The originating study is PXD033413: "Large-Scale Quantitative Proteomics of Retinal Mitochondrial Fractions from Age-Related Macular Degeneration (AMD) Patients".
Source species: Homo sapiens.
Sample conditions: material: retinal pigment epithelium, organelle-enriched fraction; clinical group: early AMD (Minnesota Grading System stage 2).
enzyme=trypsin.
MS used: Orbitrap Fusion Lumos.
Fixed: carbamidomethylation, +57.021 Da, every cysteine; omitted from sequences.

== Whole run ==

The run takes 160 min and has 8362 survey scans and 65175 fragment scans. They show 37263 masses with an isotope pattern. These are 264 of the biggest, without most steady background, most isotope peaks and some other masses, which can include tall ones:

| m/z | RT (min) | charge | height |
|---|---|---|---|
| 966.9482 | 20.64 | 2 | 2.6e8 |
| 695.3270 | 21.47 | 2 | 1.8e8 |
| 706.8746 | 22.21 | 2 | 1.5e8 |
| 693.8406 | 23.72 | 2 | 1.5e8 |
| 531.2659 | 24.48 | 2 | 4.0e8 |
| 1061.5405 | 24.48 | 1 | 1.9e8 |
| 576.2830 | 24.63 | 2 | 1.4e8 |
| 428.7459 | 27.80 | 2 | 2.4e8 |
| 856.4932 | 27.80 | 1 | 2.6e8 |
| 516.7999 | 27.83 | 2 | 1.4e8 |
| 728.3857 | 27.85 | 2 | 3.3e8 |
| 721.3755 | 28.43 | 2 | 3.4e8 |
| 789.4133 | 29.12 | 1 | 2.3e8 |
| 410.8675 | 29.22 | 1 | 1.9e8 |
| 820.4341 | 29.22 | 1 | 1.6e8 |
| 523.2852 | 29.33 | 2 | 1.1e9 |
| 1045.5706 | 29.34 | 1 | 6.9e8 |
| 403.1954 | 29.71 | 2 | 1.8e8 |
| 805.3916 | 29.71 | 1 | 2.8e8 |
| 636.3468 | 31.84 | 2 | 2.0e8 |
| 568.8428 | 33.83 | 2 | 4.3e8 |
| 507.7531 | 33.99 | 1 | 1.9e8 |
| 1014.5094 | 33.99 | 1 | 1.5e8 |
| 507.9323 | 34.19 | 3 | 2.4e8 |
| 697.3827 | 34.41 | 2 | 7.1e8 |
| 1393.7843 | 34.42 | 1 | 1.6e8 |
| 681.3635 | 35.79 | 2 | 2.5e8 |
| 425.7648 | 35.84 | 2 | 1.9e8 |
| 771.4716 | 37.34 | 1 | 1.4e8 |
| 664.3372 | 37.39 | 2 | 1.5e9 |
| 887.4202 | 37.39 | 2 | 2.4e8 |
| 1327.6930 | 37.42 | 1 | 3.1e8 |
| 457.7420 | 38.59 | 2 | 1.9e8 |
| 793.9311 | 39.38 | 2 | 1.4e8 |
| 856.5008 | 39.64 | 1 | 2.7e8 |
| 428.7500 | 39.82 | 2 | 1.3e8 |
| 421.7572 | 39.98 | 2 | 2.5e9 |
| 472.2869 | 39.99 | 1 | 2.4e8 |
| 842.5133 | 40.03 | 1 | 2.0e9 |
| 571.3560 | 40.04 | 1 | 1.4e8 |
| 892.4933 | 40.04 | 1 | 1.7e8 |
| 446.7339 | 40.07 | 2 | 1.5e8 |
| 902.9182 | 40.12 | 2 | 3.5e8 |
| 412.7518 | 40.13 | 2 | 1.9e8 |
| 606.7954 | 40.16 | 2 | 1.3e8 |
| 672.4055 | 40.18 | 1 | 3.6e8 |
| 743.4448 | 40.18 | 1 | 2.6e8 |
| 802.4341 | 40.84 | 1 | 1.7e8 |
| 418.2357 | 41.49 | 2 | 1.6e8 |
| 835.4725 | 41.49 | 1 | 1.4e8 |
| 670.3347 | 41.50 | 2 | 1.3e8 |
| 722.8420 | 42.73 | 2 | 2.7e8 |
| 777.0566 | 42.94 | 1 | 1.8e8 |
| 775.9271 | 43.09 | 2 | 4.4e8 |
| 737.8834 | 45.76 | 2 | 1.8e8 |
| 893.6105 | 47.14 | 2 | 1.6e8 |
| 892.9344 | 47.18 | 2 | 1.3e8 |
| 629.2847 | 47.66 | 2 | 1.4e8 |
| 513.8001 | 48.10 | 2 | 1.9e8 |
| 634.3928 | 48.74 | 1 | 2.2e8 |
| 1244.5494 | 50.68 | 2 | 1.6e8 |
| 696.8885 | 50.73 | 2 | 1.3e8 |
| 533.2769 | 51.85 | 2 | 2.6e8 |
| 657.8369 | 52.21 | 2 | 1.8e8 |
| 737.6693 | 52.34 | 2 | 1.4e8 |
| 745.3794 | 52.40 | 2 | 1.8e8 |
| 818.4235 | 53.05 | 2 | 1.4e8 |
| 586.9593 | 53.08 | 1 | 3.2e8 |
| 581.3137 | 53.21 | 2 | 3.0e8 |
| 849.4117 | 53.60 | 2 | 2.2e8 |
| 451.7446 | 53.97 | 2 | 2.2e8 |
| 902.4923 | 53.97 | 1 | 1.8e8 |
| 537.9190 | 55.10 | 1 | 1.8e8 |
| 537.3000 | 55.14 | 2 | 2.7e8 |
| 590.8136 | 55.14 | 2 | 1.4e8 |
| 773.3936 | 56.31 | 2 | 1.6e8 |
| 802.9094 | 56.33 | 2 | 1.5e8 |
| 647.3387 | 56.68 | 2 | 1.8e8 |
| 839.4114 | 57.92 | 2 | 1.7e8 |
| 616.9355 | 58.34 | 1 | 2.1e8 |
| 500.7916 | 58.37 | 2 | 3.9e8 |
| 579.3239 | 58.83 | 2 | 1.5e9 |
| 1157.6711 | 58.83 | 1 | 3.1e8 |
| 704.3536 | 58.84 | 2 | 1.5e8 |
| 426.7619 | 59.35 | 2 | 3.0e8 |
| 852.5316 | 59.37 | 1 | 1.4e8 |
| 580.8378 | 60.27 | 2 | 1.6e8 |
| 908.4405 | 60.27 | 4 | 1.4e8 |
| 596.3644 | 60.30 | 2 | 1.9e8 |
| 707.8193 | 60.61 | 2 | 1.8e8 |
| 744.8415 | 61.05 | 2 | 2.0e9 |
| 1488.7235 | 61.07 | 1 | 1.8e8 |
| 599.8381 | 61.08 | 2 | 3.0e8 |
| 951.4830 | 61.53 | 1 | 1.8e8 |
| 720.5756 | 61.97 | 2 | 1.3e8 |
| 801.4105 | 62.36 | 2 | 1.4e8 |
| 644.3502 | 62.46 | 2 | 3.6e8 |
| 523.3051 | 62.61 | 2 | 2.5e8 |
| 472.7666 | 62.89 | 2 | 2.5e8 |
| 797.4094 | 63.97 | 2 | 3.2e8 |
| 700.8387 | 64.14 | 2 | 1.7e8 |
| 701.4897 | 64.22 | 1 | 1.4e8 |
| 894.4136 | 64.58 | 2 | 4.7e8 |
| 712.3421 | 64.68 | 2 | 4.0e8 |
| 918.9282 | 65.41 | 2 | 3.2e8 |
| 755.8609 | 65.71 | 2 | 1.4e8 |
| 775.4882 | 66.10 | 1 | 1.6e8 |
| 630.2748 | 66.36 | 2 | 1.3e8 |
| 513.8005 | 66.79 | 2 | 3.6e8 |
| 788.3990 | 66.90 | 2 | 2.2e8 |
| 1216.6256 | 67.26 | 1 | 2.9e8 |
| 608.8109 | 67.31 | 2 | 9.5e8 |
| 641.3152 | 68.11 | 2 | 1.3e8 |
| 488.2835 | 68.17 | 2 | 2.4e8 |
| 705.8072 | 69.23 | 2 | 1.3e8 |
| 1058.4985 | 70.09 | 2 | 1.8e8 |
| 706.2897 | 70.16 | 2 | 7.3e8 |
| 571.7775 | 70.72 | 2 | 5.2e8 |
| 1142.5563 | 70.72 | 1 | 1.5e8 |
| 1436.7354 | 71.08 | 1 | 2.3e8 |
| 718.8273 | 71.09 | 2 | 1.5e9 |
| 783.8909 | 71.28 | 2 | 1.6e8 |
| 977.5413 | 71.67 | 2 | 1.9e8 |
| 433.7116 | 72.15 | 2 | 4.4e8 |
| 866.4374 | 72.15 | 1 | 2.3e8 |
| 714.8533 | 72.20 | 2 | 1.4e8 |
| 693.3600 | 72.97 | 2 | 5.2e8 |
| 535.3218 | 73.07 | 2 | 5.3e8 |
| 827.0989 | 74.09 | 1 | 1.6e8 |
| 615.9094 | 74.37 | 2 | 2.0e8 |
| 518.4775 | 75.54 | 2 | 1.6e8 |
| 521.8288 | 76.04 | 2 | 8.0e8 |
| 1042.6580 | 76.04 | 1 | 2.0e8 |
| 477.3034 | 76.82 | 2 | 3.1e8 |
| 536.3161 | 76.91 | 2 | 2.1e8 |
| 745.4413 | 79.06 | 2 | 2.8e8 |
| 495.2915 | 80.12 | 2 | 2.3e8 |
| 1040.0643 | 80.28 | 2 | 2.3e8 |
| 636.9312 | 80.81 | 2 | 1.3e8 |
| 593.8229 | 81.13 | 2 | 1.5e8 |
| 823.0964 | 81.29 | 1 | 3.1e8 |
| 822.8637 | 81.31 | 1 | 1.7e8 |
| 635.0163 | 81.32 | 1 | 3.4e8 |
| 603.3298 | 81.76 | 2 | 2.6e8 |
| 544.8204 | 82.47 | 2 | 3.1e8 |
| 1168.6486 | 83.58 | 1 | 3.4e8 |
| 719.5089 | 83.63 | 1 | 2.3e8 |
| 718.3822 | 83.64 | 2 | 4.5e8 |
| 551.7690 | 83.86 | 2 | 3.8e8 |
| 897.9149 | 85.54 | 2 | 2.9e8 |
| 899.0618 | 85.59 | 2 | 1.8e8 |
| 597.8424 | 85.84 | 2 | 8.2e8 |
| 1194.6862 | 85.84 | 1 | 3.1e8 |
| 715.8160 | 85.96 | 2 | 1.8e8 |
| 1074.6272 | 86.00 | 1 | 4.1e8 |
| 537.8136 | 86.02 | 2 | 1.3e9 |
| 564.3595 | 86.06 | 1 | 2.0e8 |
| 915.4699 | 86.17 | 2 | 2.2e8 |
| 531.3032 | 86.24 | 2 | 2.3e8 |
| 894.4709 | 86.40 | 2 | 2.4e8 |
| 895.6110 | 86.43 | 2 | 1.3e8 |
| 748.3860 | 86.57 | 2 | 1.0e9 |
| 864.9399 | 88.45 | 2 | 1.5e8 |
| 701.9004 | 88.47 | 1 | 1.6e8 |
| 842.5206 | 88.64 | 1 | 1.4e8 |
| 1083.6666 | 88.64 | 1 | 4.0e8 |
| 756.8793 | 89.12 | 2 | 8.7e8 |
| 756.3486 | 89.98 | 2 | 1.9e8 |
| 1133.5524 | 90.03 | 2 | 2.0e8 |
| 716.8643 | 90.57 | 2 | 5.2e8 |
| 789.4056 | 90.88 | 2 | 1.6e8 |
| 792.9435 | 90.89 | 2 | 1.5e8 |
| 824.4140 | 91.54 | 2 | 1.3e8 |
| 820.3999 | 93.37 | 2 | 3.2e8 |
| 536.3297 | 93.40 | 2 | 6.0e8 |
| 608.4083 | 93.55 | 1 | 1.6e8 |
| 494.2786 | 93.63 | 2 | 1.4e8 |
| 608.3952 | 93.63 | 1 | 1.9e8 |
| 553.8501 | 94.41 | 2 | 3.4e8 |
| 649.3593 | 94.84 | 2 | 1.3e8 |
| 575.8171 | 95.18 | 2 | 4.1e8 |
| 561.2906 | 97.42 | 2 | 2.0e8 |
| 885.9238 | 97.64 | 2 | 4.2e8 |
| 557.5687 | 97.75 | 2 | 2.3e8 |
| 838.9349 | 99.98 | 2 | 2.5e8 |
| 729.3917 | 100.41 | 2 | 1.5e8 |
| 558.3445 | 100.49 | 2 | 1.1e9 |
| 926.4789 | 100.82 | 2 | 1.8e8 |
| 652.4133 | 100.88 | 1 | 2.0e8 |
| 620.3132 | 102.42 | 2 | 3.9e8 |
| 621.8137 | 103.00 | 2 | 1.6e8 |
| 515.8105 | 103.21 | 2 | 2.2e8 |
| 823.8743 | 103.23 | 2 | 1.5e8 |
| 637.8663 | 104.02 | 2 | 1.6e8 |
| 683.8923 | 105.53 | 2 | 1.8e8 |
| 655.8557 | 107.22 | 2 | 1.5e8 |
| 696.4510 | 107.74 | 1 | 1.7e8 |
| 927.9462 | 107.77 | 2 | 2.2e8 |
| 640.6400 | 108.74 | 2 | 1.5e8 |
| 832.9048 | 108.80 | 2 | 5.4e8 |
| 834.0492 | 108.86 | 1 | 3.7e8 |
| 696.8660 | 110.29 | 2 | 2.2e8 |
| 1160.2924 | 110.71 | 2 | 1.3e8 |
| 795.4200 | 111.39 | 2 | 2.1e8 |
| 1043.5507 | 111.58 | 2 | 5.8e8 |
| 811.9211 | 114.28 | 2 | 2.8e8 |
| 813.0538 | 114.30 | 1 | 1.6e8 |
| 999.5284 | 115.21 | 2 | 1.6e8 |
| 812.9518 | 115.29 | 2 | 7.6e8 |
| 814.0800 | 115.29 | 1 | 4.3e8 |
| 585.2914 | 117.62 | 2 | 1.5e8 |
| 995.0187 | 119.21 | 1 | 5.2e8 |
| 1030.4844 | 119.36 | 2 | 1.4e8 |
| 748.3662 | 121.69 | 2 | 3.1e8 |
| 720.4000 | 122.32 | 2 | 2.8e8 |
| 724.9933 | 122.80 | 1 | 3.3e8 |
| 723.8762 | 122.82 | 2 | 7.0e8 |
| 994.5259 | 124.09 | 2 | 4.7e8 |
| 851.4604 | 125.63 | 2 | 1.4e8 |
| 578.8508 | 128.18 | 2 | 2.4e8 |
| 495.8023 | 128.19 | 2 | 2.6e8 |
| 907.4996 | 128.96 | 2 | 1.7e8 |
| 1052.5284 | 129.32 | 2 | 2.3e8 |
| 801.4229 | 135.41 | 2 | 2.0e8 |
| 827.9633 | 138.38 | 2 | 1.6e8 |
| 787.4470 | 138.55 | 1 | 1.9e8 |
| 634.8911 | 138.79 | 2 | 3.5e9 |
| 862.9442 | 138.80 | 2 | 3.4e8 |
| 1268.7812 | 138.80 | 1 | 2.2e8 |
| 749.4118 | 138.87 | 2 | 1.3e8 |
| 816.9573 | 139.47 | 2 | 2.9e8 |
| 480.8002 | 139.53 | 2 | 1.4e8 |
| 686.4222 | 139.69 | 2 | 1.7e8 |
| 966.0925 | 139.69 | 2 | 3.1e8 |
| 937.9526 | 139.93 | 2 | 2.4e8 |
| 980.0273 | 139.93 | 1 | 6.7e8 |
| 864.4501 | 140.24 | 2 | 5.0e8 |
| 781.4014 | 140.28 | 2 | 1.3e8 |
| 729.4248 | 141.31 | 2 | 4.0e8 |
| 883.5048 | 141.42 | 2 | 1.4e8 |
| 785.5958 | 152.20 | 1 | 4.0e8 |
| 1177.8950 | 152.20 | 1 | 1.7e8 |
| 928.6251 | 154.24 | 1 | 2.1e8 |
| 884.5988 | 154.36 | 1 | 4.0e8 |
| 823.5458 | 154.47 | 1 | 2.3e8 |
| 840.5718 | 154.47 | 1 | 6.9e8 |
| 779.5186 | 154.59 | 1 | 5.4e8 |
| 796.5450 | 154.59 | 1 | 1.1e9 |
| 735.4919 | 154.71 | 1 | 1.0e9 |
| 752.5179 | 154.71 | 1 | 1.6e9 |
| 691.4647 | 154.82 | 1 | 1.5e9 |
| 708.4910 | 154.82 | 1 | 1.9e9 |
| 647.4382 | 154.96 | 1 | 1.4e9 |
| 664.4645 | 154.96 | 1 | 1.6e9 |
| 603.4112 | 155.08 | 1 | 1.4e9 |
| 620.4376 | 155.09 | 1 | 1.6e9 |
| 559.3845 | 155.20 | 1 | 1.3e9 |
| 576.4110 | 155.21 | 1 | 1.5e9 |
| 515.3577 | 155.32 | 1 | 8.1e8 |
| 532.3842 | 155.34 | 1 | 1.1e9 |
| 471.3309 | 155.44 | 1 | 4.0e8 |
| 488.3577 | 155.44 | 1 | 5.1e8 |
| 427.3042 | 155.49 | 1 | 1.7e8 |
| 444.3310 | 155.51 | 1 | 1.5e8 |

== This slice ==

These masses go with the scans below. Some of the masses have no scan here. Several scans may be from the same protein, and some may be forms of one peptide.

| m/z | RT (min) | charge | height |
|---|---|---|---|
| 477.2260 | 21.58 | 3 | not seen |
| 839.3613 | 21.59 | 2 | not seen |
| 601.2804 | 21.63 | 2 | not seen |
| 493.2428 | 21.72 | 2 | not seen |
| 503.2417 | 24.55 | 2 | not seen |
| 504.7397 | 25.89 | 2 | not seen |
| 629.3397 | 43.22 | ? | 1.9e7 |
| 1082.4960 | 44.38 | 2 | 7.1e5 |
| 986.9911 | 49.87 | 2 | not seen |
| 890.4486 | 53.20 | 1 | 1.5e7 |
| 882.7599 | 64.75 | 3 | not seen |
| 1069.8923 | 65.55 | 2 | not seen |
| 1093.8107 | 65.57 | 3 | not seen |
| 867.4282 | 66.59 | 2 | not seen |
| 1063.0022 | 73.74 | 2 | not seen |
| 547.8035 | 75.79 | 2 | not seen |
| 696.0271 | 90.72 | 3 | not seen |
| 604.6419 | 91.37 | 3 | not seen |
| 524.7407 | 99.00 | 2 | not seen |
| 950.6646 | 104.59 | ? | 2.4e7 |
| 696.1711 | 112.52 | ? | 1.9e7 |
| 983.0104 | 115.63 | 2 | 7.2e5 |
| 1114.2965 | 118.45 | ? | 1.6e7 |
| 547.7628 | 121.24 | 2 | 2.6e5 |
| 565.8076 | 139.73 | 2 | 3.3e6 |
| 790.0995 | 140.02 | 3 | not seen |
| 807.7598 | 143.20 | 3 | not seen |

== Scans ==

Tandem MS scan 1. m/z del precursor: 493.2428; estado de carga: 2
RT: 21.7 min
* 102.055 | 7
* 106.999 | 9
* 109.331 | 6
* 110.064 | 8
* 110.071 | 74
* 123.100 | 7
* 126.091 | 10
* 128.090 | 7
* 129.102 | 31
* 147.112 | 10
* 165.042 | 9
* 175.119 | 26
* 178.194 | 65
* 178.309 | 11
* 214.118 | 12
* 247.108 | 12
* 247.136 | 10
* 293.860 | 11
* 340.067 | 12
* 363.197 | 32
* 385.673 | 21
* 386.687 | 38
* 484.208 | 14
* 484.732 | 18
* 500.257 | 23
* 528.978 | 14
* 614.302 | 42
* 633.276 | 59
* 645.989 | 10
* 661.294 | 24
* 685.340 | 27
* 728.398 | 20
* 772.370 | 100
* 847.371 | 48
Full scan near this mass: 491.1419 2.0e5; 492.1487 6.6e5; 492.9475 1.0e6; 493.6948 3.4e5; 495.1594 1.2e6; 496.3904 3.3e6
Top hit: GGVSANHTSR, confident
Protein: Peroxisomal multifunctional enzyme type 2 (HSD17B4, P51659)
Ions assigned:
110.071 imm H
175.119 y(1)
214.118 b(3)
363.197 y(3)
386.687 y(7)++
484.732 p-NH3++
500.257 y(4)
614.302 y(5)
685.340 y(6)
772.370 y(7)

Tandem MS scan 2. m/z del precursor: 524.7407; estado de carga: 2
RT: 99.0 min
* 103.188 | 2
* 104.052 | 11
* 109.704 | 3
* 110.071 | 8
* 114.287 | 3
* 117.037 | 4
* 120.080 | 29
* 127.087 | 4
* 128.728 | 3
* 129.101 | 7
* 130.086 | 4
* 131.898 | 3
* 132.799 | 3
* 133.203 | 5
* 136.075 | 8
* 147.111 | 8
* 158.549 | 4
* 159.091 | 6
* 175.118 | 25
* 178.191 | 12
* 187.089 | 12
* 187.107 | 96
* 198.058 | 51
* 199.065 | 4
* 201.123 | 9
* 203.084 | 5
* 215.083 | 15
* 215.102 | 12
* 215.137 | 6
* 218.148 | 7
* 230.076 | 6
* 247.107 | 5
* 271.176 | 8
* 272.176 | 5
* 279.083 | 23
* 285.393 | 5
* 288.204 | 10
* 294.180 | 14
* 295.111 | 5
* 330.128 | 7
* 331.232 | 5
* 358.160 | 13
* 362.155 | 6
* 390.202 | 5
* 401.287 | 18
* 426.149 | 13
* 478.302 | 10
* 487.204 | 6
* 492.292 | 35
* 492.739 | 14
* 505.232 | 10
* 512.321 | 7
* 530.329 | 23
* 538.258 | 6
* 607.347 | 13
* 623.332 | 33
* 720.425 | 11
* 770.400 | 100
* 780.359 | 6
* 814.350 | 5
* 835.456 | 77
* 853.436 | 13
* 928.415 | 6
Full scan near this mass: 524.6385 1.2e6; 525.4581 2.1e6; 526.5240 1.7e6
Top hit: M(ox)MFMGFIR, tentative or MM(ox)FMGFIR, doubtful
Protein: Peroxiredoxin-like 2A (PRXL2A, Q9BRX8)
Ions assigned, assuming the first:
104.052 imm M
120.080 imm F
175.118 y(1)
215.083 b(2)-CH4SO
271.176 y(2)-NH3
279.083 b(2)
288.204 y(2)
362.155 b(3)-CH4SO
426.149 b(3)
492.292 y(4)
492.739 p-CH4SO++
623.332 y(5)
770.400 y(6)
Probably co-isolated: DVDLEFLAK (2+), giving y(1) 147.111, b(2) 215.102, y(2) 218.148, b(3) 330.128, y(3) 331.232, y(4) 478.302, y(5) 607.347, y(6) 720.425, y(7) 835.456

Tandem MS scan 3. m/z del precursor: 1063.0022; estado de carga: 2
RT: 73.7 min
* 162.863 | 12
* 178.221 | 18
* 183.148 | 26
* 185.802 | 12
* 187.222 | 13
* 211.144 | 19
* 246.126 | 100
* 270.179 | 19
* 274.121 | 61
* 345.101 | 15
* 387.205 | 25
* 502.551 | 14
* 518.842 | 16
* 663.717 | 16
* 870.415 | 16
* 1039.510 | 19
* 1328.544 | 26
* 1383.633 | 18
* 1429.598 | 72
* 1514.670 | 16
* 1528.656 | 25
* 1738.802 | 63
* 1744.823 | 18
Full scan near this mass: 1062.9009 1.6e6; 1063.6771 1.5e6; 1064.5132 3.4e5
Top hit: CILPLVTSGDEEEEKDYK, fairly confident
Protein: Endoplasmic reticulum lectin 1 (ERLEC1, Q96DZ1)
Ions assigned:
183.148 internal LP-CO
211.144 internal LP
246.126 a(2)
274.121 b(2)
387.205 b(3)
1328.544 y(11)
1429.598 y(12)
1528.656 y(13)
1738.802 y(15)

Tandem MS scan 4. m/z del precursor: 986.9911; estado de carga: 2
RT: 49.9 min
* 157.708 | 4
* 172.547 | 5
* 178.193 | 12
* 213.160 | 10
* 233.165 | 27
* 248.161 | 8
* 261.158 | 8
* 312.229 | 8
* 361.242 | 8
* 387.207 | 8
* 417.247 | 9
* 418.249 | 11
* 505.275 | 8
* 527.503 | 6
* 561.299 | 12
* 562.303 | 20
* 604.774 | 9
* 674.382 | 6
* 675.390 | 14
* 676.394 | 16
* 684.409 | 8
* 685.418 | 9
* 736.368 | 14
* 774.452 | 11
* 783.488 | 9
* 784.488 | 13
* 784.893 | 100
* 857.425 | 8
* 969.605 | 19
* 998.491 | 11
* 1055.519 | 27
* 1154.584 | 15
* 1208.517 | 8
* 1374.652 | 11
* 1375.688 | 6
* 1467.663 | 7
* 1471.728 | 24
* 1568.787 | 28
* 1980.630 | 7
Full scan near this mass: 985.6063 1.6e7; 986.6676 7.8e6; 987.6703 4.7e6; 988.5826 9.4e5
Top hit: FIGSPPGYVGHEEGGQLTK, confident
Protein: Mitochondrial disaggregase (CLPB, Q9H078)
Ions assigned:
233.165 a(2)
248.161 y(2)
261.158 b(2)
361.242 y(3)
387.207 b(4)-H2O
736.368 y(14)++
784.893 y(15)++
998.491 y(9)
1055.519 y(10)
1154.584 y(11)
1374.652 y(13)
1471.728 y(14)
1568.787 y(15)

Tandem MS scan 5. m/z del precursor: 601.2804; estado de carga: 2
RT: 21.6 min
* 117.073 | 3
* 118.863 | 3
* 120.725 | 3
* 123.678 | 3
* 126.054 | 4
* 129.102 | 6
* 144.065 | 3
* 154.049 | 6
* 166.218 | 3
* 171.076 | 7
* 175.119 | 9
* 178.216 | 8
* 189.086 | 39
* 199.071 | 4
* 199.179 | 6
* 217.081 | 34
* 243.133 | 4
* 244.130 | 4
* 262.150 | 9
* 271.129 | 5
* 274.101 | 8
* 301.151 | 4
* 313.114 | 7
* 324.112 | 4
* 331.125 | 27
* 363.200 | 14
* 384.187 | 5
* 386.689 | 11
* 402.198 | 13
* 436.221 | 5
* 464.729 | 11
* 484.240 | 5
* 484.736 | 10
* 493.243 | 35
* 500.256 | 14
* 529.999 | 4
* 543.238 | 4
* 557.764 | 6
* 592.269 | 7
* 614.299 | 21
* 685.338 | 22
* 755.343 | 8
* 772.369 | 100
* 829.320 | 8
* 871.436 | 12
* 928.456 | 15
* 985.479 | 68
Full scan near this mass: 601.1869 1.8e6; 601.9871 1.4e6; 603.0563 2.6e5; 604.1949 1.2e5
Against scan 1, this peptide measures about 216.08 Da heavier. Shared peaks include that scan's y(1), y(3), y(4), y(5), y(6), y(7) and y(7)++.
Top hit: SEGGVSANHTSR, confident
Protein: Peroxisomal multifunctional enzyme type 2 (HSD17B4, P51659)
Ions assigned:
175.119 y(1)
189.086 a(2)
199.071 b(2)-H2O
217.081 b(2)
244.130 internal GVS
262.150 y(2)
274.101 b(3)
301.151 internal GGVS
313.114 b(4)-H2O
331.125 b(4)
363.200 y(3)
386.689 y(7)++
436.221 y(8)++
464.729 y(9)++
484.240 y(10)-H2O++
493.243 y(10)++
500.256 y(4)
557.764 y(11)++
592.269 p-H2O++
614.299 y(5)
685.338 y(6)
755.343 y(7)-NH3
772.369 y(7)
871.436 y(8)
928.456 y(9)
985.479 y(10)

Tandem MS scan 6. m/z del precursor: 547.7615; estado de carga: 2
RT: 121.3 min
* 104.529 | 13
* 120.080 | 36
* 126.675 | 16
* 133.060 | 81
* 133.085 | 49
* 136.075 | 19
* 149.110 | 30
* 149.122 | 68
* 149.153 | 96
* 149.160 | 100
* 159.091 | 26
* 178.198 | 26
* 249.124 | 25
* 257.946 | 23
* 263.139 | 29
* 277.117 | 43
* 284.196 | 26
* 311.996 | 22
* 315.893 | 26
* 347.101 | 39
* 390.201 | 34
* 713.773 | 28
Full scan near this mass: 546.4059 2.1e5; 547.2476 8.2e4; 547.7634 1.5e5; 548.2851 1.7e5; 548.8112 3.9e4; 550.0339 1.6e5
Top hit: FELLGCELN, tentative
Protein: Lactadherin (MFGE8, Q08431), if the peptide is right
Ions assigned:
120.080 imm F
133.060 y(1)
249.124 a(2)
277.117 b(2)
284.196 internal LLG
347.101 internal GCE
390.201 b(3)

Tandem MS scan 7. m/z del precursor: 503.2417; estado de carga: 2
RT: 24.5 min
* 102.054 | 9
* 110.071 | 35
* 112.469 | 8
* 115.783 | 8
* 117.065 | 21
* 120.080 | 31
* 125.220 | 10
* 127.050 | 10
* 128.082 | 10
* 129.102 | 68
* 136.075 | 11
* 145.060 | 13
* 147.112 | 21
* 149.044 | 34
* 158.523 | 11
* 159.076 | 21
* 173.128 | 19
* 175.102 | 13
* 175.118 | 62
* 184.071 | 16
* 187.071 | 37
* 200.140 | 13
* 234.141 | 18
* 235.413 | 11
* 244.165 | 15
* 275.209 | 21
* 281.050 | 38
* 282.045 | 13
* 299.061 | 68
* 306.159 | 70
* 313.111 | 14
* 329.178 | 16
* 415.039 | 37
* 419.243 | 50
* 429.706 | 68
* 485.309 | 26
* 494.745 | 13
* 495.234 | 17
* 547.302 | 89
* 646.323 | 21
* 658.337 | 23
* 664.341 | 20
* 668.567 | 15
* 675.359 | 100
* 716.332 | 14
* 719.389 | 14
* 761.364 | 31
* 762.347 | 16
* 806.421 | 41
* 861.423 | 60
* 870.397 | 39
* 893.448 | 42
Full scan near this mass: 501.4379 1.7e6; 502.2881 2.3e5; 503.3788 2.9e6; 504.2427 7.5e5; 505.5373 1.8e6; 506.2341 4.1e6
Top hit: GSGEQQIMR, confident
Protein: Sushi domain-containing protein 5 (SUSD5, O60279)
Ions assigned:
102.054 imm E
117.065 a(2)
127.050 b(2)-H2O
145.060 b(2)
175.118 y(1)
184.071 b(3)-H2O
306.159 y(2)
313.111 b(4)-H2O
419.243 y(3)
547.302 y(4)
658.337 y(5)-NH3
675.359 y(5)
861.423 y(7)

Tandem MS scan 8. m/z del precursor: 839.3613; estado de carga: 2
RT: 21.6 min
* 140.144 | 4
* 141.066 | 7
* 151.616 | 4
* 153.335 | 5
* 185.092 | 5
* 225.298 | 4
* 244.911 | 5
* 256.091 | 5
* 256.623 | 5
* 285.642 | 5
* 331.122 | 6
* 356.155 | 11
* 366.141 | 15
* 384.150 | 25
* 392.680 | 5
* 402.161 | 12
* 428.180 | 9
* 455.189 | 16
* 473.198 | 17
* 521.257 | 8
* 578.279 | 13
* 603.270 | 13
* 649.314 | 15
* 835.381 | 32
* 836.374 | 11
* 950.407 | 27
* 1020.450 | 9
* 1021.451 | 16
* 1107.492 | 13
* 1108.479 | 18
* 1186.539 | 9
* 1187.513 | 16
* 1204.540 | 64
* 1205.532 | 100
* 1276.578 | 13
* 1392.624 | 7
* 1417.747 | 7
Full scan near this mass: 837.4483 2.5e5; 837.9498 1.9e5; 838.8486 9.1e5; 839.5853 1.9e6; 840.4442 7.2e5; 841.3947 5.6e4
Top hit: AGGTDAPSAN(deam)GEAGGESTK, confident
Protein: DnaJ homolog subfamily B member 12 (DNAJB12, Q9NXW2)
Ions assigned:
185.092 internal PS
384.150 b(5)-H2O
402.161 b(5)
428.180 internal PSAN(deam)G
455.189 b(6)-H2O
473.198 b(6)
521.257 y(5)
578.279 y(6)
603.270 y(13)++
649.314 y(7)
835.381 y(9)
950.407 y(10)
1021.451 y(11)
1108.479 y(12)
1187.513 y(13)-H2O
1205.532 y(13)
1276.578 y(14)

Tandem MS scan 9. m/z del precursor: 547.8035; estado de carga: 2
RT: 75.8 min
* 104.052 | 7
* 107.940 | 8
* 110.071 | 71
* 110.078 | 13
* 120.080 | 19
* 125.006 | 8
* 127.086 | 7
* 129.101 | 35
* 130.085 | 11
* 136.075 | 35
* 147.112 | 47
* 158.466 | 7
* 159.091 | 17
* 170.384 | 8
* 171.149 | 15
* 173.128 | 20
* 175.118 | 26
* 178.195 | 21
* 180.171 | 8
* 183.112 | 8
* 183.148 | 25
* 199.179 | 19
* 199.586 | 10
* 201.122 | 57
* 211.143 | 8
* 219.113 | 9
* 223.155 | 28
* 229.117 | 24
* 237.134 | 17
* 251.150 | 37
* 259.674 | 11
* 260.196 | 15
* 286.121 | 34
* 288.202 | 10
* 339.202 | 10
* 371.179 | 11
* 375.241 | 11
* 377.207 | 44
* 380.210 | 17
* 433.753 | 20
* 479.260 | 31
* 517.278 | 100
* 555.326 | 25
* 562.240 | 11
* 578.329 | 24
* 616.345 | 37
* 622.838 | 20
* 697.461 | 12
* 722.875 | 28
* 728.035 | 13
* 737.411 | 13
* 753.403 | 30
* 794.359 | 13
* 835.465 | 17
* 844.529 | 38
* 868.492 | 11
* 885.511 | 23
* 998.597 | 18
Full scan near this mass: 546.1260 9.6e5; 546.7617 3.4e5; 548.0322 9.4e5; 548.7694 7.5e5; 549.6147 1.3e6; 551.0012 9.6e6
Top hit: DLLHVPCLK, confident
Protein: Mannose-P-dolichol utilization defect 1 protein (MPDU1, O75352)
Ions assigned:
110.071 imm H
129.101 y(1)-H2O
130.085 y(1)-NH3
147.112 y(1)
201.122 a(2)
223.155 internal LH-CO
229.117 b(2)
237.134 internal HV
251.150 internal LH
260.196 y(2)
377.207 y(6)++
433.753 y(7)++
479.260 b(4)
517.278 y(4)
578.329 b(5)
616.345 y(5)
753.403 y(6)

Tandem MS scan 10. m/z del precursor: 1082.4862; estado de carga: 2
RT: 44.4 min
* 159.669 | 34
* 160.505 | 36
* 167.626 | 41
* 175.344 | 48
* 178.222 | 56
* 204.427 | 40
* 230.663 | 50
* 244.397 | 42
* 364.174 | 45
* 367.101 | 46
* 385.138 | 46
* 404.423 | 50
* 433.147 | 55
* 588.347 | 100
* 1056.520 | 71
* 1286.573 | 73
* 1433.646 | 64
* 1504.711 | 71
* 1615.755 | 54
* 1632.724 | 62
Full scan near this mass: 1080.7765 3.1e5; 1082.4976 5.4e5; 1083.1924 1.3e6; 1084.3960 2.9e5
Top hit: SGQCVQAFETHESDINSVR, fairly confident
Protein: Guanine nucleotide-binding protein subunit beta-5 (GNB5, O14775)
Ions assigned:
433.147 b(4)
588.347 y(5)
1056.520 y(9)
1286.573 y(11)
1433.646 y(12)
1504.711 y(13)
1615.755 y(14)-NH3

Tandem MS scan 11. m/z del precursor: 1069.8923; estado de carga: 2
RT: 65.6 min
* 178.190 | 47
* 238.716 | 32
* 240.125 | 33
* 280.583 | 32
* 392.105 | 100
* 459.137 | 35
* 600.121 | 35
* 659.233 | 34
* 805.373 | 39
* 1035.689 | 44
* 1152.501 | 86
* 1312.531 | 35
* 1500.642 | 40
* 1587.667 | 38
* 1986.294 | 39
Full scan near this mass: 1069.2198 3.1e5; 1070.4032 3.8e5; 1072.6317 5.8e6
Top hit: CACCSTSCPSYWWNGDK, fairly confident
Protein: Succinate dehydrogenase [ubiquinone] iron-sulfur subunit, mitochondrial (SDHB, P21912)
Ions assigned:
392.105 b(3)
805.373 y(6)
1152.501 y(9)
1312.531 y(10)
1500.642 y(12)
1587.667 y(13)

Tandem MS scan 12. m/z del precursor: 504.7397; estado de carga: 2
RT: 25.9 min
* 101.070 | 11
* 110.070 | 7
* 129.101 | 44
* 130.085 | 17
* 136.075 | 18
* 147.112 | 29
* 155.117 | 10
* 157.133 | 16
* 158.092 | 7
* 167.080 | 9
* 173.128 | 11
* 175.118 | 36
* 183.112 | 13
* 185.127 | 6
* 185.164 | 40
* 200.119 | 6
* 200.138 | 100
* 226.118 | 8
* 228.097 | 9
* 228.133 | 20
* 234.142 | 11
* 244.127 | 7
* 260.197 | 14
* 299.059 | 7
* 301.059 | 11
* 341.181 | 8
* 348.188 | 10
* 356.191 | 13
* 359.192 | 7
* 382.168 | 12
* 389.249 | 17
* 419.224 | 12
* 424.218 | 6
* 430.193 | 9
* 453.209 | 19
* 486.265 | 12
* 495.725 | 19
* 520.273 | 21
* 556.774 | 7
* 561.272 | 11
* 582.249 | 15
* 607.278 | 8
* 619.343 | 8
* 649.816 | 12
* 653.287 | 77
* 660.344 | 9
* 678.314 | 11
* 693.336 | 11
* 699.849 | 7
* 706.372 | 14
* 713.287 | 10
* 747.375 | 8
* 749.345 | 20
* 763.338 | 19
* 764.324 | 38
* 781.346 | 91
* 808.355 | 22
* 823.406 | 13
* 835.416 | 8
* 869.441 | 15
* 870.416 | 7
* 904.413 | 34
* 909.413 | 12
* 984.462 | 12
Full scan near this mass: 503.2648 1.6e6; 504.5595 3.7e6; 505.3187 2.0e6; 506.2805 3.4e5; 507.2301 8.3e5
Top hit: NLQAEYDR, confident
Protein: Dystrophin (DMD, P11532)
Ions assigned:
101.070 imm Q
136.075 imm Y
158.092 y(1)-NH3
175.118 y(1)
200.138 a(2)
228.133 b(2)
356.191 b(3)
382.168 y(6)-H2O++
453.209 y(3)
582.249 y(4)
653.287 y(5)
763.338 y(6)-H2O
764.324 y(6)-NH3
781.346 y(6)

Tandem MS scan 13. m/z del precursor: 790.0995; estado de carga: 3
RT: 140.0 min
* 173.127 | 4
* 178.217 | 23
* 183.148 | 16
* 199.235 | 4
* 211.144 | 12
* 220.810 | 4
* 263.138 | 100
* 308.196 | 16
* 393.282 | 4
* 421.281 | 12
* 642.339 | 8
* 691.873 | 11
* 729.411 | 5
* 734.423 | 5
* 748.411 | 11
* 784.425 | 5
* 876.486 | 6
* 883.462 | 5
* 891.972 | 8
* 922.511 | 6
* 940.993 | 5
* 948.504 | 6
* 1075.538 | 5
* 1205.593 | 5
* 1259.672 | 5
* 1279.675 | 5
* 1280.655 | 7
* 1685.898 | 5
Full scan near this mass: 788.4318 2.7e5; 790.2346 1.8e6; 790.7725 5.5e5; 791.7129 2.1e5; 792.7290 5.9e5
Top hit: LPPLPSLTSQPHQVLASEPIPF, fairly confident
Protein: Ragulator complex protein LAMTOR1 (LAMTOR1, Q6IAA8)
Ions assigned:
183.148 a(2)
211.144 b(2)
263.138 y(2)
308.196 b(3)
393.282 a(4)
421.281 b(4)
748.411 b(14)++
784.425 p-NH3+++
948.504 b(18)++

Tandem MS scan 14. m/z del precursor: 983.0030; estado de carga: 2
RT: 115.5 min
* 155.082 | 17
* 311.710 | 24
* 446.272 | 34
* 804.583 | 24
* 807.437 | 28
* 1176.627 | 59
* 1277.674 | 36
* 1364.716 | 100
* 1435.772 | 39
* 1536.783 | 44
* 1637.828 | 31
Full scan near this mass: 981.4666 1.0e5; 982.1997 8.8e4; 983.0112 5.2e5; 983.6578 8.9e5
Top hit: QAGATTASTGGLAAVFDTVAR, fairly confident
Protein: Phosphatidylinositol N-acetylglucosaminyltransferase subunit Q (PIGQ, Q9BRB3)
Ions assigned:
446.272 y(4)
807.437 y(7)
1176.627 y(12)
1277.674 y(13)
1364.716 y(14)
1435.772 y(15)
1536.783 y(16)
1637.828 y(17)

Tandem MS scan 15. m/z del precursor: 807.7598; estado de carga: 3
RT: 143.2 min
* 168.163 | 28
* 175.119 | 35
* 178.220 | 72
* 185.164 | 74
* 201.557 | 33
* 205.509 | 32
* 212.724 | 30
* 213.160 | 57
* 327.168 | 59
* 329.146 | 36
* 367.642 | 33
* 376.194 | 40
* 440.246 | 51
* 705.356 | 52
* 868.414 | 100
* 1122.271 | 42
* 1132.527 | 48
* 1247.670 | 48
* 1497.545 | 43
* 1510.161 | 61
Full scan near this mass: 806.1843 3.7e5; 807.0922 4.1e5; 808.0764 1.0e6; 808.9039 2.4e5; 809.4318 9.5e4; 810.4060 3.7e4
Top hit: LVLFPTQILYTTYYESISNR, fairly confident
Protein: Ceramide synthase 4 (CERS4, Q9HA82)
Ions assigned:
175.119 y(1)
185.164 a(2)
213.160 b(2)
327.168 internal PTQ
376.194 y(3)
705.356 y(6)
868.414 y(7)
1132.527 y(9)

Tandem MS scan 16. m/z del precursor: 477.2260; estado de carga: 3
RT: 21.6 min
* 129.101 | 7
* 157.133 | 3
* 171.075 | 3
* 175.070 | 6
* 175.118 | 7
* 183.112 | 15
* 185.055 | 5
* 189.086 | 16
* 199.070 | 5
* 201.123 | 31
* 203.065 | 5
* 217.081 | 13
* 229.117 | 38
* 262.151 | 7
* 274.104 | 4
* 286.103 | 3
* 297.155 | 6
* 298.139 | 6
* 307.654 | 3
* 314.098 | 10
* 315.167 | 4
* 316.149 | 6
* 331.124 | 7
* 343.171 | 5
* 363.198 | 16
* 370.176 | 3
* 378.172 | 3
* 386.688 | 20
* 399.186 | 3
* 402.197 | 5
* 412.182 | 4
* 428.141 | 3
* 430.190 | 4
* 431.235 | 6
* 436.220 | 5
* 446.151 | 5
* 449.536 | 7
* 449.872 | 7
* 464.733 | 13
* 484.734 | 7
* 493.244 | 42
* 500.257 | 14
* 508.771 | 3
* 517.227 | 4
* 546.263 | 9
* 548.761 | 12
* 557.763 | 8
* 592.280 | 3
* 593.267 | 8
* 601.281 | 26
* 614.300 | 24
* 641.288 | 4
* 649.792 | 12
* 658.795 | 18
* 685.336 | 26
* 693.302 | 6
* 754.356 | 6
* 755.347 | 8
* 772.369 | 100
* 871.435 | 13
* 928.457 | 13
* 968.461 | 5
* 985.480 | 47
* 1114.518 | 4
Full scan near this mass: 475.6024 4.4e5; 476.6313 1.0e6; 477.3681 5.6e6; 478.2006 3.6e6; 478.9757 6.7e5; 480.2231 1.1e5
Relative to scan 5, the neutral mass is about 228.11 Da heavier. Shared peaks include that scan's y(7)++, y(8), y(8)++, y(9), y(9)++, y(10), y(10)++ and y(11)++.
Top hit: IDSEGGVSANHTSR, confident
Protein: Peroxisomal multifunctional enzyme type 2 (HSD17B4, P51659)
Ions assigned:
171.075 internal TS-H2O
175.070 internal DS-CO
175.118 y(1)
185.055 internal DS-H2O
189.086 internal TS
199.070 internal SE-H2O
201.123 a(2)
203.065 internal DS
217.081 internal SE
229.117 b(2)
262.151 y(2)
274.104 internal SEG
298.139 b(3)-H2O
307.654 y(5)++
315.167 internal GVSA
316.149 b(3)
331.124 internal SEGG
343.171 y(6)++
363.198 y(3)
378.172 y(7)-NH3++
386.688 y(7)++
436.220 y(8)++
464.733 y(9)++
484.734 y(10)-NH3++
493.244 y(10)++
500.257 y(4)
548.761 y(11)-H2O++
557.763 y(11)++
592.280 y(12)-H2O++
601.281 y(12)++
614.300 y(5)
649.792 y(13)-H2O++
658.795 y(13)++
685.336 y(6)
754.356 y(7)-H2O
755.347 y(7)-NH3
772.369 y(7)
871.435 y(8)
928.457 y(9)
968.461 y(10)-NH3
985.480 y(10)
1114.518 y(11)

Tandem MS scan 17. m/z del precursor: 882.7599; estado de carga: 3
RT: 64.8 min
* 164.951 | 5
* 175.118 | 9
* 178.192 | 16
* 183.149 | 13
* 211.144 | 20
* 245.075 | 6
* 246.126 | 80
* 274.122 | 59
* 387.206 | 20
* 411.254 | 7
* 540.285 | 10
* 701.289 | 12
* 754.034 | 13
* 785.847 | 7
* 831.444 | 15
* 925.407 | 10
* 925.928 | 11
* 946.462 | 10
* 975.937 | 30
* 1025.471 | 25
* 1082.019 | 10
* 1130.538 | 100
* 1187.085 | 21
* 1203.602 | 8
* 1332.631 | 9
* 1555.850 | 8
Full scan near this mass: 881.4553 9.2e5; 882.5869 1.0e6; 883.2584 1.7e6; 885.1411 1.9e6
Top hit: CILPLVTSGDEEEEKDYKGPNPR, confident
Protein: Endoplasmic reticulum lectin 1 (ERLEC1, Q96DZ1)
Ions assigned:
175.118 y(1)
183.149 internal LP-CO
211.144 internal LP
245.075 internal DE
246.126 a(2)
274.122 b(2)
387.206 b(3)
540.285 y(5)
831.444 y(7)
925.407 y(16)++
946.462 y(8)
975.937 y(17)++
1025.471 y(18)++
1082.019 y(19)++
1130.538 y(20)++
1187.085 y(21)++
1203.602 y(10)
1332.631 y(11)

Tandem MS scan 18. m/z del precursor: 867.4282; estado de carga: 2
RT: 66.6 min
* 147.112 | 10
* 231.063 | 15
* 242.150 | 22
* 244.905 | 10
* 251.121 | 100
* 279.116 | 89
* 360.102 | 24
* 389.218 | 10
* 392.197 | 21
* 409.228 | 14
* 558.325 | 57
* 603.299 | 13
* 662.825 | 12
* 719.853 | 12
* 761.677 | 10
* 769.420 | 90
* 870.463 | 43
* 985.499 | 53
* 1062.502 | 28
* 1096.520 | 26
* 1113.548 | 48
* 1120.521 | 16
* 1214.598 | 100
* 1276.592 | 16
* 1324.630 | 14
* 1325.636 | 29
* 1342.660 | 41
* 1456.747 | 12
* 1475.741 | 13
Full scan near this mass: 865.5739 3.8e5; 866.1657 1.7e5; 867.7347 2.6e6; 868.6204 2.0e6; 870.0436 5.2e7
Top hit: no peptide assigned

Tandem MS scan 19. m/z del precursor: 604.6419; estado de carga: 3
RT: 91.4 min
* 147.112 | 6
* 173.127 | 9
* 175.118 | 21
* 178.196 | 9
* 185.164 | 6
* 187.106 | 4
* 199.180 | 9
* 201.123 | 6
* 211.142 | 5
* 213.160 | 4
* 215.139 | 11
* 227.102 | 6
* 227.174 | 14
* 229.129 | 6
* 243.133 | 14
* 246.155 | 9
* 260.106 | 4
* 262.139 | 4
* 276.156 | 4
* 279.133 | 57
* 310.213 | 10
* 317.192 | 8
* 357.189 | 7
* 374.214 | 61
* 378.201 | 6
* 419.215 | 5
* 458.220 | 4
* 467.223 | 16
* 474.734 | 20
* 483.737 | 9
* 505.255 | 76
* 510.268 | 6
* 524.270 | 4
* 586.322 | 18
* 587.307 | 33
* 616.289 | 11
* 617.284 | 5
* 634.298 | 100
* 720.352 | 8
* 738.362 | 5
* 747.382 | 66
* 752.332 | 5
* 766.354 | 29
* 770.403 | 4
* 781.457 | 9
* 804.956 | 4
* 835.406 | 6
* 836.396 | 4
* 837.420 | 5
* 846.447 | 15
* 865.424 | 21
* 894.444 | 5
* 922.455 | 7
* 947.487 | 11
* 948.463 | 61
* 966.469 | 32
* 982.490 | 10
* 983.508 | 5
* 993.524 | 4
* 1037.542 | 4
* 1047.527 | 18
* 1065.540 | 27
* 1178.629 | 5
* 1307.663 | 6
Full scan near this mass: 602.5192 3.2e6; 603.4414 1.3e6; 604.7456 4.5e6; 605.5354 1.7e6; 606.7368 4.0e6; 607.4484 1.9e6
Top hit: LDTHPAMVTVLEMGAAR, confident
Protein: Heat shock protein 75 kDa, mitochondrial (TRAP1, Q12931)
Ions assigned:
175.118 y(1)
185.164 internal VL-CO
201.123 a(2)
213.160 internal VL
215.139 internal LE-CO
229.129 y(2)-NH3
243.133 internal LE
246.155 y(2)
260.106 internal MGA
317.192 y(3)
357.189 y(4)-NH3
374.214 y(4)
467.223 b(4)
474.734 b(9)-H2O++
483.737 b(9)++
505.255 y(5)
524.270 b(10)-H2O++
616.289 y(6)-H2O
634.298 y(6)
738.362 a(7)
747.382 y(7)
766.354 b(7)
846.447 y(8)
865.424 b(8)
947.487 y(9)
948.463 b(9)-H2O
966.469 b(9)
1037.542 a(10)
1047.527 b(10)-H2O
1065.540 b(10)
1178.629 b(11)
1307.663 b(12)

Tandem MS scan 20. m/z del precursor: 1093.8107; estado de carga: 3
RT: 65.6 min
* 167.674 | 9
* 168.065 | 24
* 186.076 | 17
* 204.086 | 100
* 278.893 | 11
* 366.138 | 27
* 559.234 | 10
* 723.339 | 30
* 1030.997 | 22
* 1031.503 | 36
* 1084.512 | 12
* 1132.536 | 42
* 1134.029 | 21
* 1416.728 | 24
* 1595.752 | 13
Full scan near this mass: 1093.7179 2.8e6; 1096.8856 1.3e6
Top hit: unidentified

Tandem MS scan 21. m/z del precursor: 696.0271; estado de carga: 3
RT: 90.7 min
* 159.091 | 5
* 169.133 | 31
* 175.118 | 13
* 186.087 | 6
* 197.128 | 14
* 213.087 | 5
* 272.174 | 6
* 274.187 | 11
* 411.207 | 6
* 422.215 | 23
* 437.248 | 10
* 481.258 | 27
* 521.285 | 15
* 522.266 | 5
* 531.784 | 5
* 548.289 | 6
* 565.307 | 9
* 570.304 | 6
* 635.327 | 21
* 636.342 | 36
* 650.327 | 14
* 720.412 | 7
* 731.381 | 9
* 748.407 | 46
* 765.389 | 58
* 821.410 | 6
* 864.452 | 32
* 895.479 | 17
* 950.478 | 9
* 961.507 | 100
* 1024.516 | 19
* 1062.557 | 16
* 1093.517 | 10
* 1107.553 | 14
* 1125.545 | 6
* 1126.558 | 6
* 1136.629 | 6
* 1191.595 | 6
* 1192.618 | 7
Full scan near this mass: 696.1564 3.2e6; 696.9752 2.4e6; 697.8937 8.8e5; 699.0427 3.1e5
Top hit: NAVHVNLFETPVEAQYVR, confident
Protein: Lactadherin (MFGE8, Q08431)
Ions assigned:
169.133 internal PV-CO
175.118 y(1)
186.087 b(2)
197.128 internal PV
274.187 y(2)
422.215 b(4)
437.248 y(3)
481.258 y(8)++
521.285 b(5)
531.784 y(9)++
548.289 y(4)-NH3
565.307 y(4)
635.327 b(6)
636.342 y(5)
720.412 a(7)
731.381 b(7)-NH3
748.407 b(7)
765.389 y(6)
864.452 y(7)
895.479 b(8)
961.507 y(8)
1024.516 b(9)
1062.557 y(9)
1107.553 b(10)-H2O
1191.595 y(10)

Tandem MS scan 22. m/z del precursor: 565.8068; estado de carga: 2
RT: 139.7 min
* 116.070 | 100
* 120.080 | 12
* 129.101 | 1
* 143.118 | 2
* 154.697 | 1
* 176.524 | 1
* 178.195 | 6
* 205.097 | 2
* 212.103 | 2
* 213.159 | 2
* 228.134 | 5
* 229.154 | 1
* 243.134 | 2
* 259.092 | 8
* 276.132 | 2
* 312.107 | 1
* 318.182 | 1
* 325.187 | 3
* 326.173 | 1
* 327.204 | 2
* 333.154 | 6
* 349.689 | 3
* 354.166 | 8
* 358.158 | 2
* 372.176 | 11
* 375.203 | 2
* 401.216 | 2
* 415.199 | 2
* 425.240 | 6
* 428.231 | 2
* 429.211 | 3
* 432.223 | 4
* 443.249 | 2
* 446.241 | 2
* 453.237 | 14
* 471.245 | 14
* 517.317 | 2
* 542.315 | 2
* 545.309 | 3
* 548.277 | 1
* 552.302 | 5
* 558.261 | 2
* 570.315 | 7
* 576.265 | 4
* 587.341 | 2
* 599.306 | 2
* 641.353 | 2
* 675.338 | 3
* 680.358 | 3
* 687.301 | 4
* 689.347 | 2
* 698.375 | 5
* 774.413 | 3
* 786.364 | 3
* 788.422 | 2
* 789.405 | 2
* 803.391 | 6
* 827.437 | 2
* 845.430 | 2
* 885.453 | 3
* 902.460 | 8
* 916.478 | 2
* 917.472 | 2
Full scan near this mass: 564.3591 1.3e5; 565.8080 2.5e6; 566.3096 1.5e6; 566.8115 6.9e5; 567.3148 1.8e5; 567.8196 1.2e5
Top hit: EELVVQFGIP, confident
Protein: Ragulator complex protein LAMTOR1 (LAMTOR1, Q6IAA8)
Ions assigned:
116.070 y(1)
120.080 imm F
205.097 internal FG
213.159 internal LV
228.134 internal VQ
229.154 y(2)
243.134 internal EL
259.092 b(2)
276.132 internal QF
318.182 internal FGI
327.204 internal VVQ
333.154 internal QFG
354.166 b(3)-H2O
372.176 b(3)
375.203 internal VQF
432.223 internal VQFG
443.249 a(4)
446.241 internal QFGI
453.237 b(4)-H2O
471.245 b(4)
542.315 a(5)
552.302 b(5)-H2O
570.315 b(5)
680.358 b(6)-H2O
698.375 b(6)
902.460 b(8)

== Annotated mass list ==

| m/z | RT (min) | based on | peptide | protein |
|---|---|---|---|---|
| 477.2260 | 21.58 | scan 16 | IDSEGGVSANHTSR | HSD17B4 |
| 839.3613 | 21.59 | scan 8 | AGGTDAPSAN(deam)GEAGGESTK | DNAJB12 |
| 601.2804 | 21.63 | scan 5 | SEGGVSANHTSR | HSD17B4 |
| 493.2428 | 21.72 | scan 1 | GGVSANHTSR | HSD17B4 |
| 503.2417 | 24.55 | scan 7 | GSGEQQIMR | SUSD5 |
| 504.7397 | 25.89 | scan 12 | NLQAEYDR | DMD |
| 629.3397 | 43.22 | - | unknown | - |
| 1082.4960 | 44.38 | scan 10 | SGQCVQAFETHESDINSVR | GNB5 |
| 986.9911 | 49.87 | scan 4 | FIGSPPGYVGHEEGGQLTK | CLPB |
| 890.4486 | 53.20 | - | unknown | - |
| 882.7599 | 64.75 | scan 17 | CILPLVTSGDEEEEKDYKGPNPR | ERLEC1 |
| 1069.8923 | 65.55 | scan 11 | CACCSTSCPSYWWNGDK | SDHB |
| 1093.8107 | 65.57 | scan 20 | unknown | - |
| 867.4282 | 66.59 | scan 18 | unknown | - |
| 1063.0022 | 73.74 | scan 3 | CILPLVTSGDEEEEKDYK | ERLEC1 |
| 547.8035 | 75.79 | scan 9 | DLLHVPCLK | MPDU1 |
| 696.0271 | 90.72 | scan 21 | NAVHVNLFETPVEAQYVR | MFGE8 |
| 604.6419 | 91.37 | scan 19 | LDTHPAMVTVLEMGAAR | TRAP1 |
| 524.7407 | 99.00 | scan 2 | M(ox)MFMGFIR (site uncertain) | PRXL2A |
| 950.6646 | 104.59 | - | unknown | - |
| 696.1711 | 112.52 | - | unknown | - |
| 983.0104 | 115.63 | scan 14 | QAGATTASTGGLAAVFDTVAR | PIGQ |
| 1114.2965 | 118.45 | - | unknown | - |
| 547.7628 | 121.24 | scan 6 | FELLGCELN (only a guess) | MFGE8, if the peptide is right |
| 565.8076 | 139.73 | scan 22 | EELVVQFGIP | LAMTOR1 |
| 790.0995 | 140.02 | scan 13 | LPPLPSLTSQPHQVLASEPIPF | LAMTOR1 |
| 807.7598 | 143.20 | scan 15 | LVLFPTQILYTTYYESISNR | CERS4 |

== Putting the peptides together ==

- Scans 1, 5 and 16: 3 peptides of Peroxisomal multifunctional enzyme type 2 (HSD17B4, P51659). These scans cover residues 302-315 of its 736 residues.
- Scans 3 and 17: 2 peptides of Endoplasmic reticulum lectin 1 (ERLEC1, Q96DZ1). These scans cover residues 79-101 of its 483 residues.
- Scans 13 and 22: 2 peptides of Ragulator complex protein LAMTOR1 (LAMTOR1, Q6IAA8). These scans cover residues 105-126 and 152-161 of its 161 residues.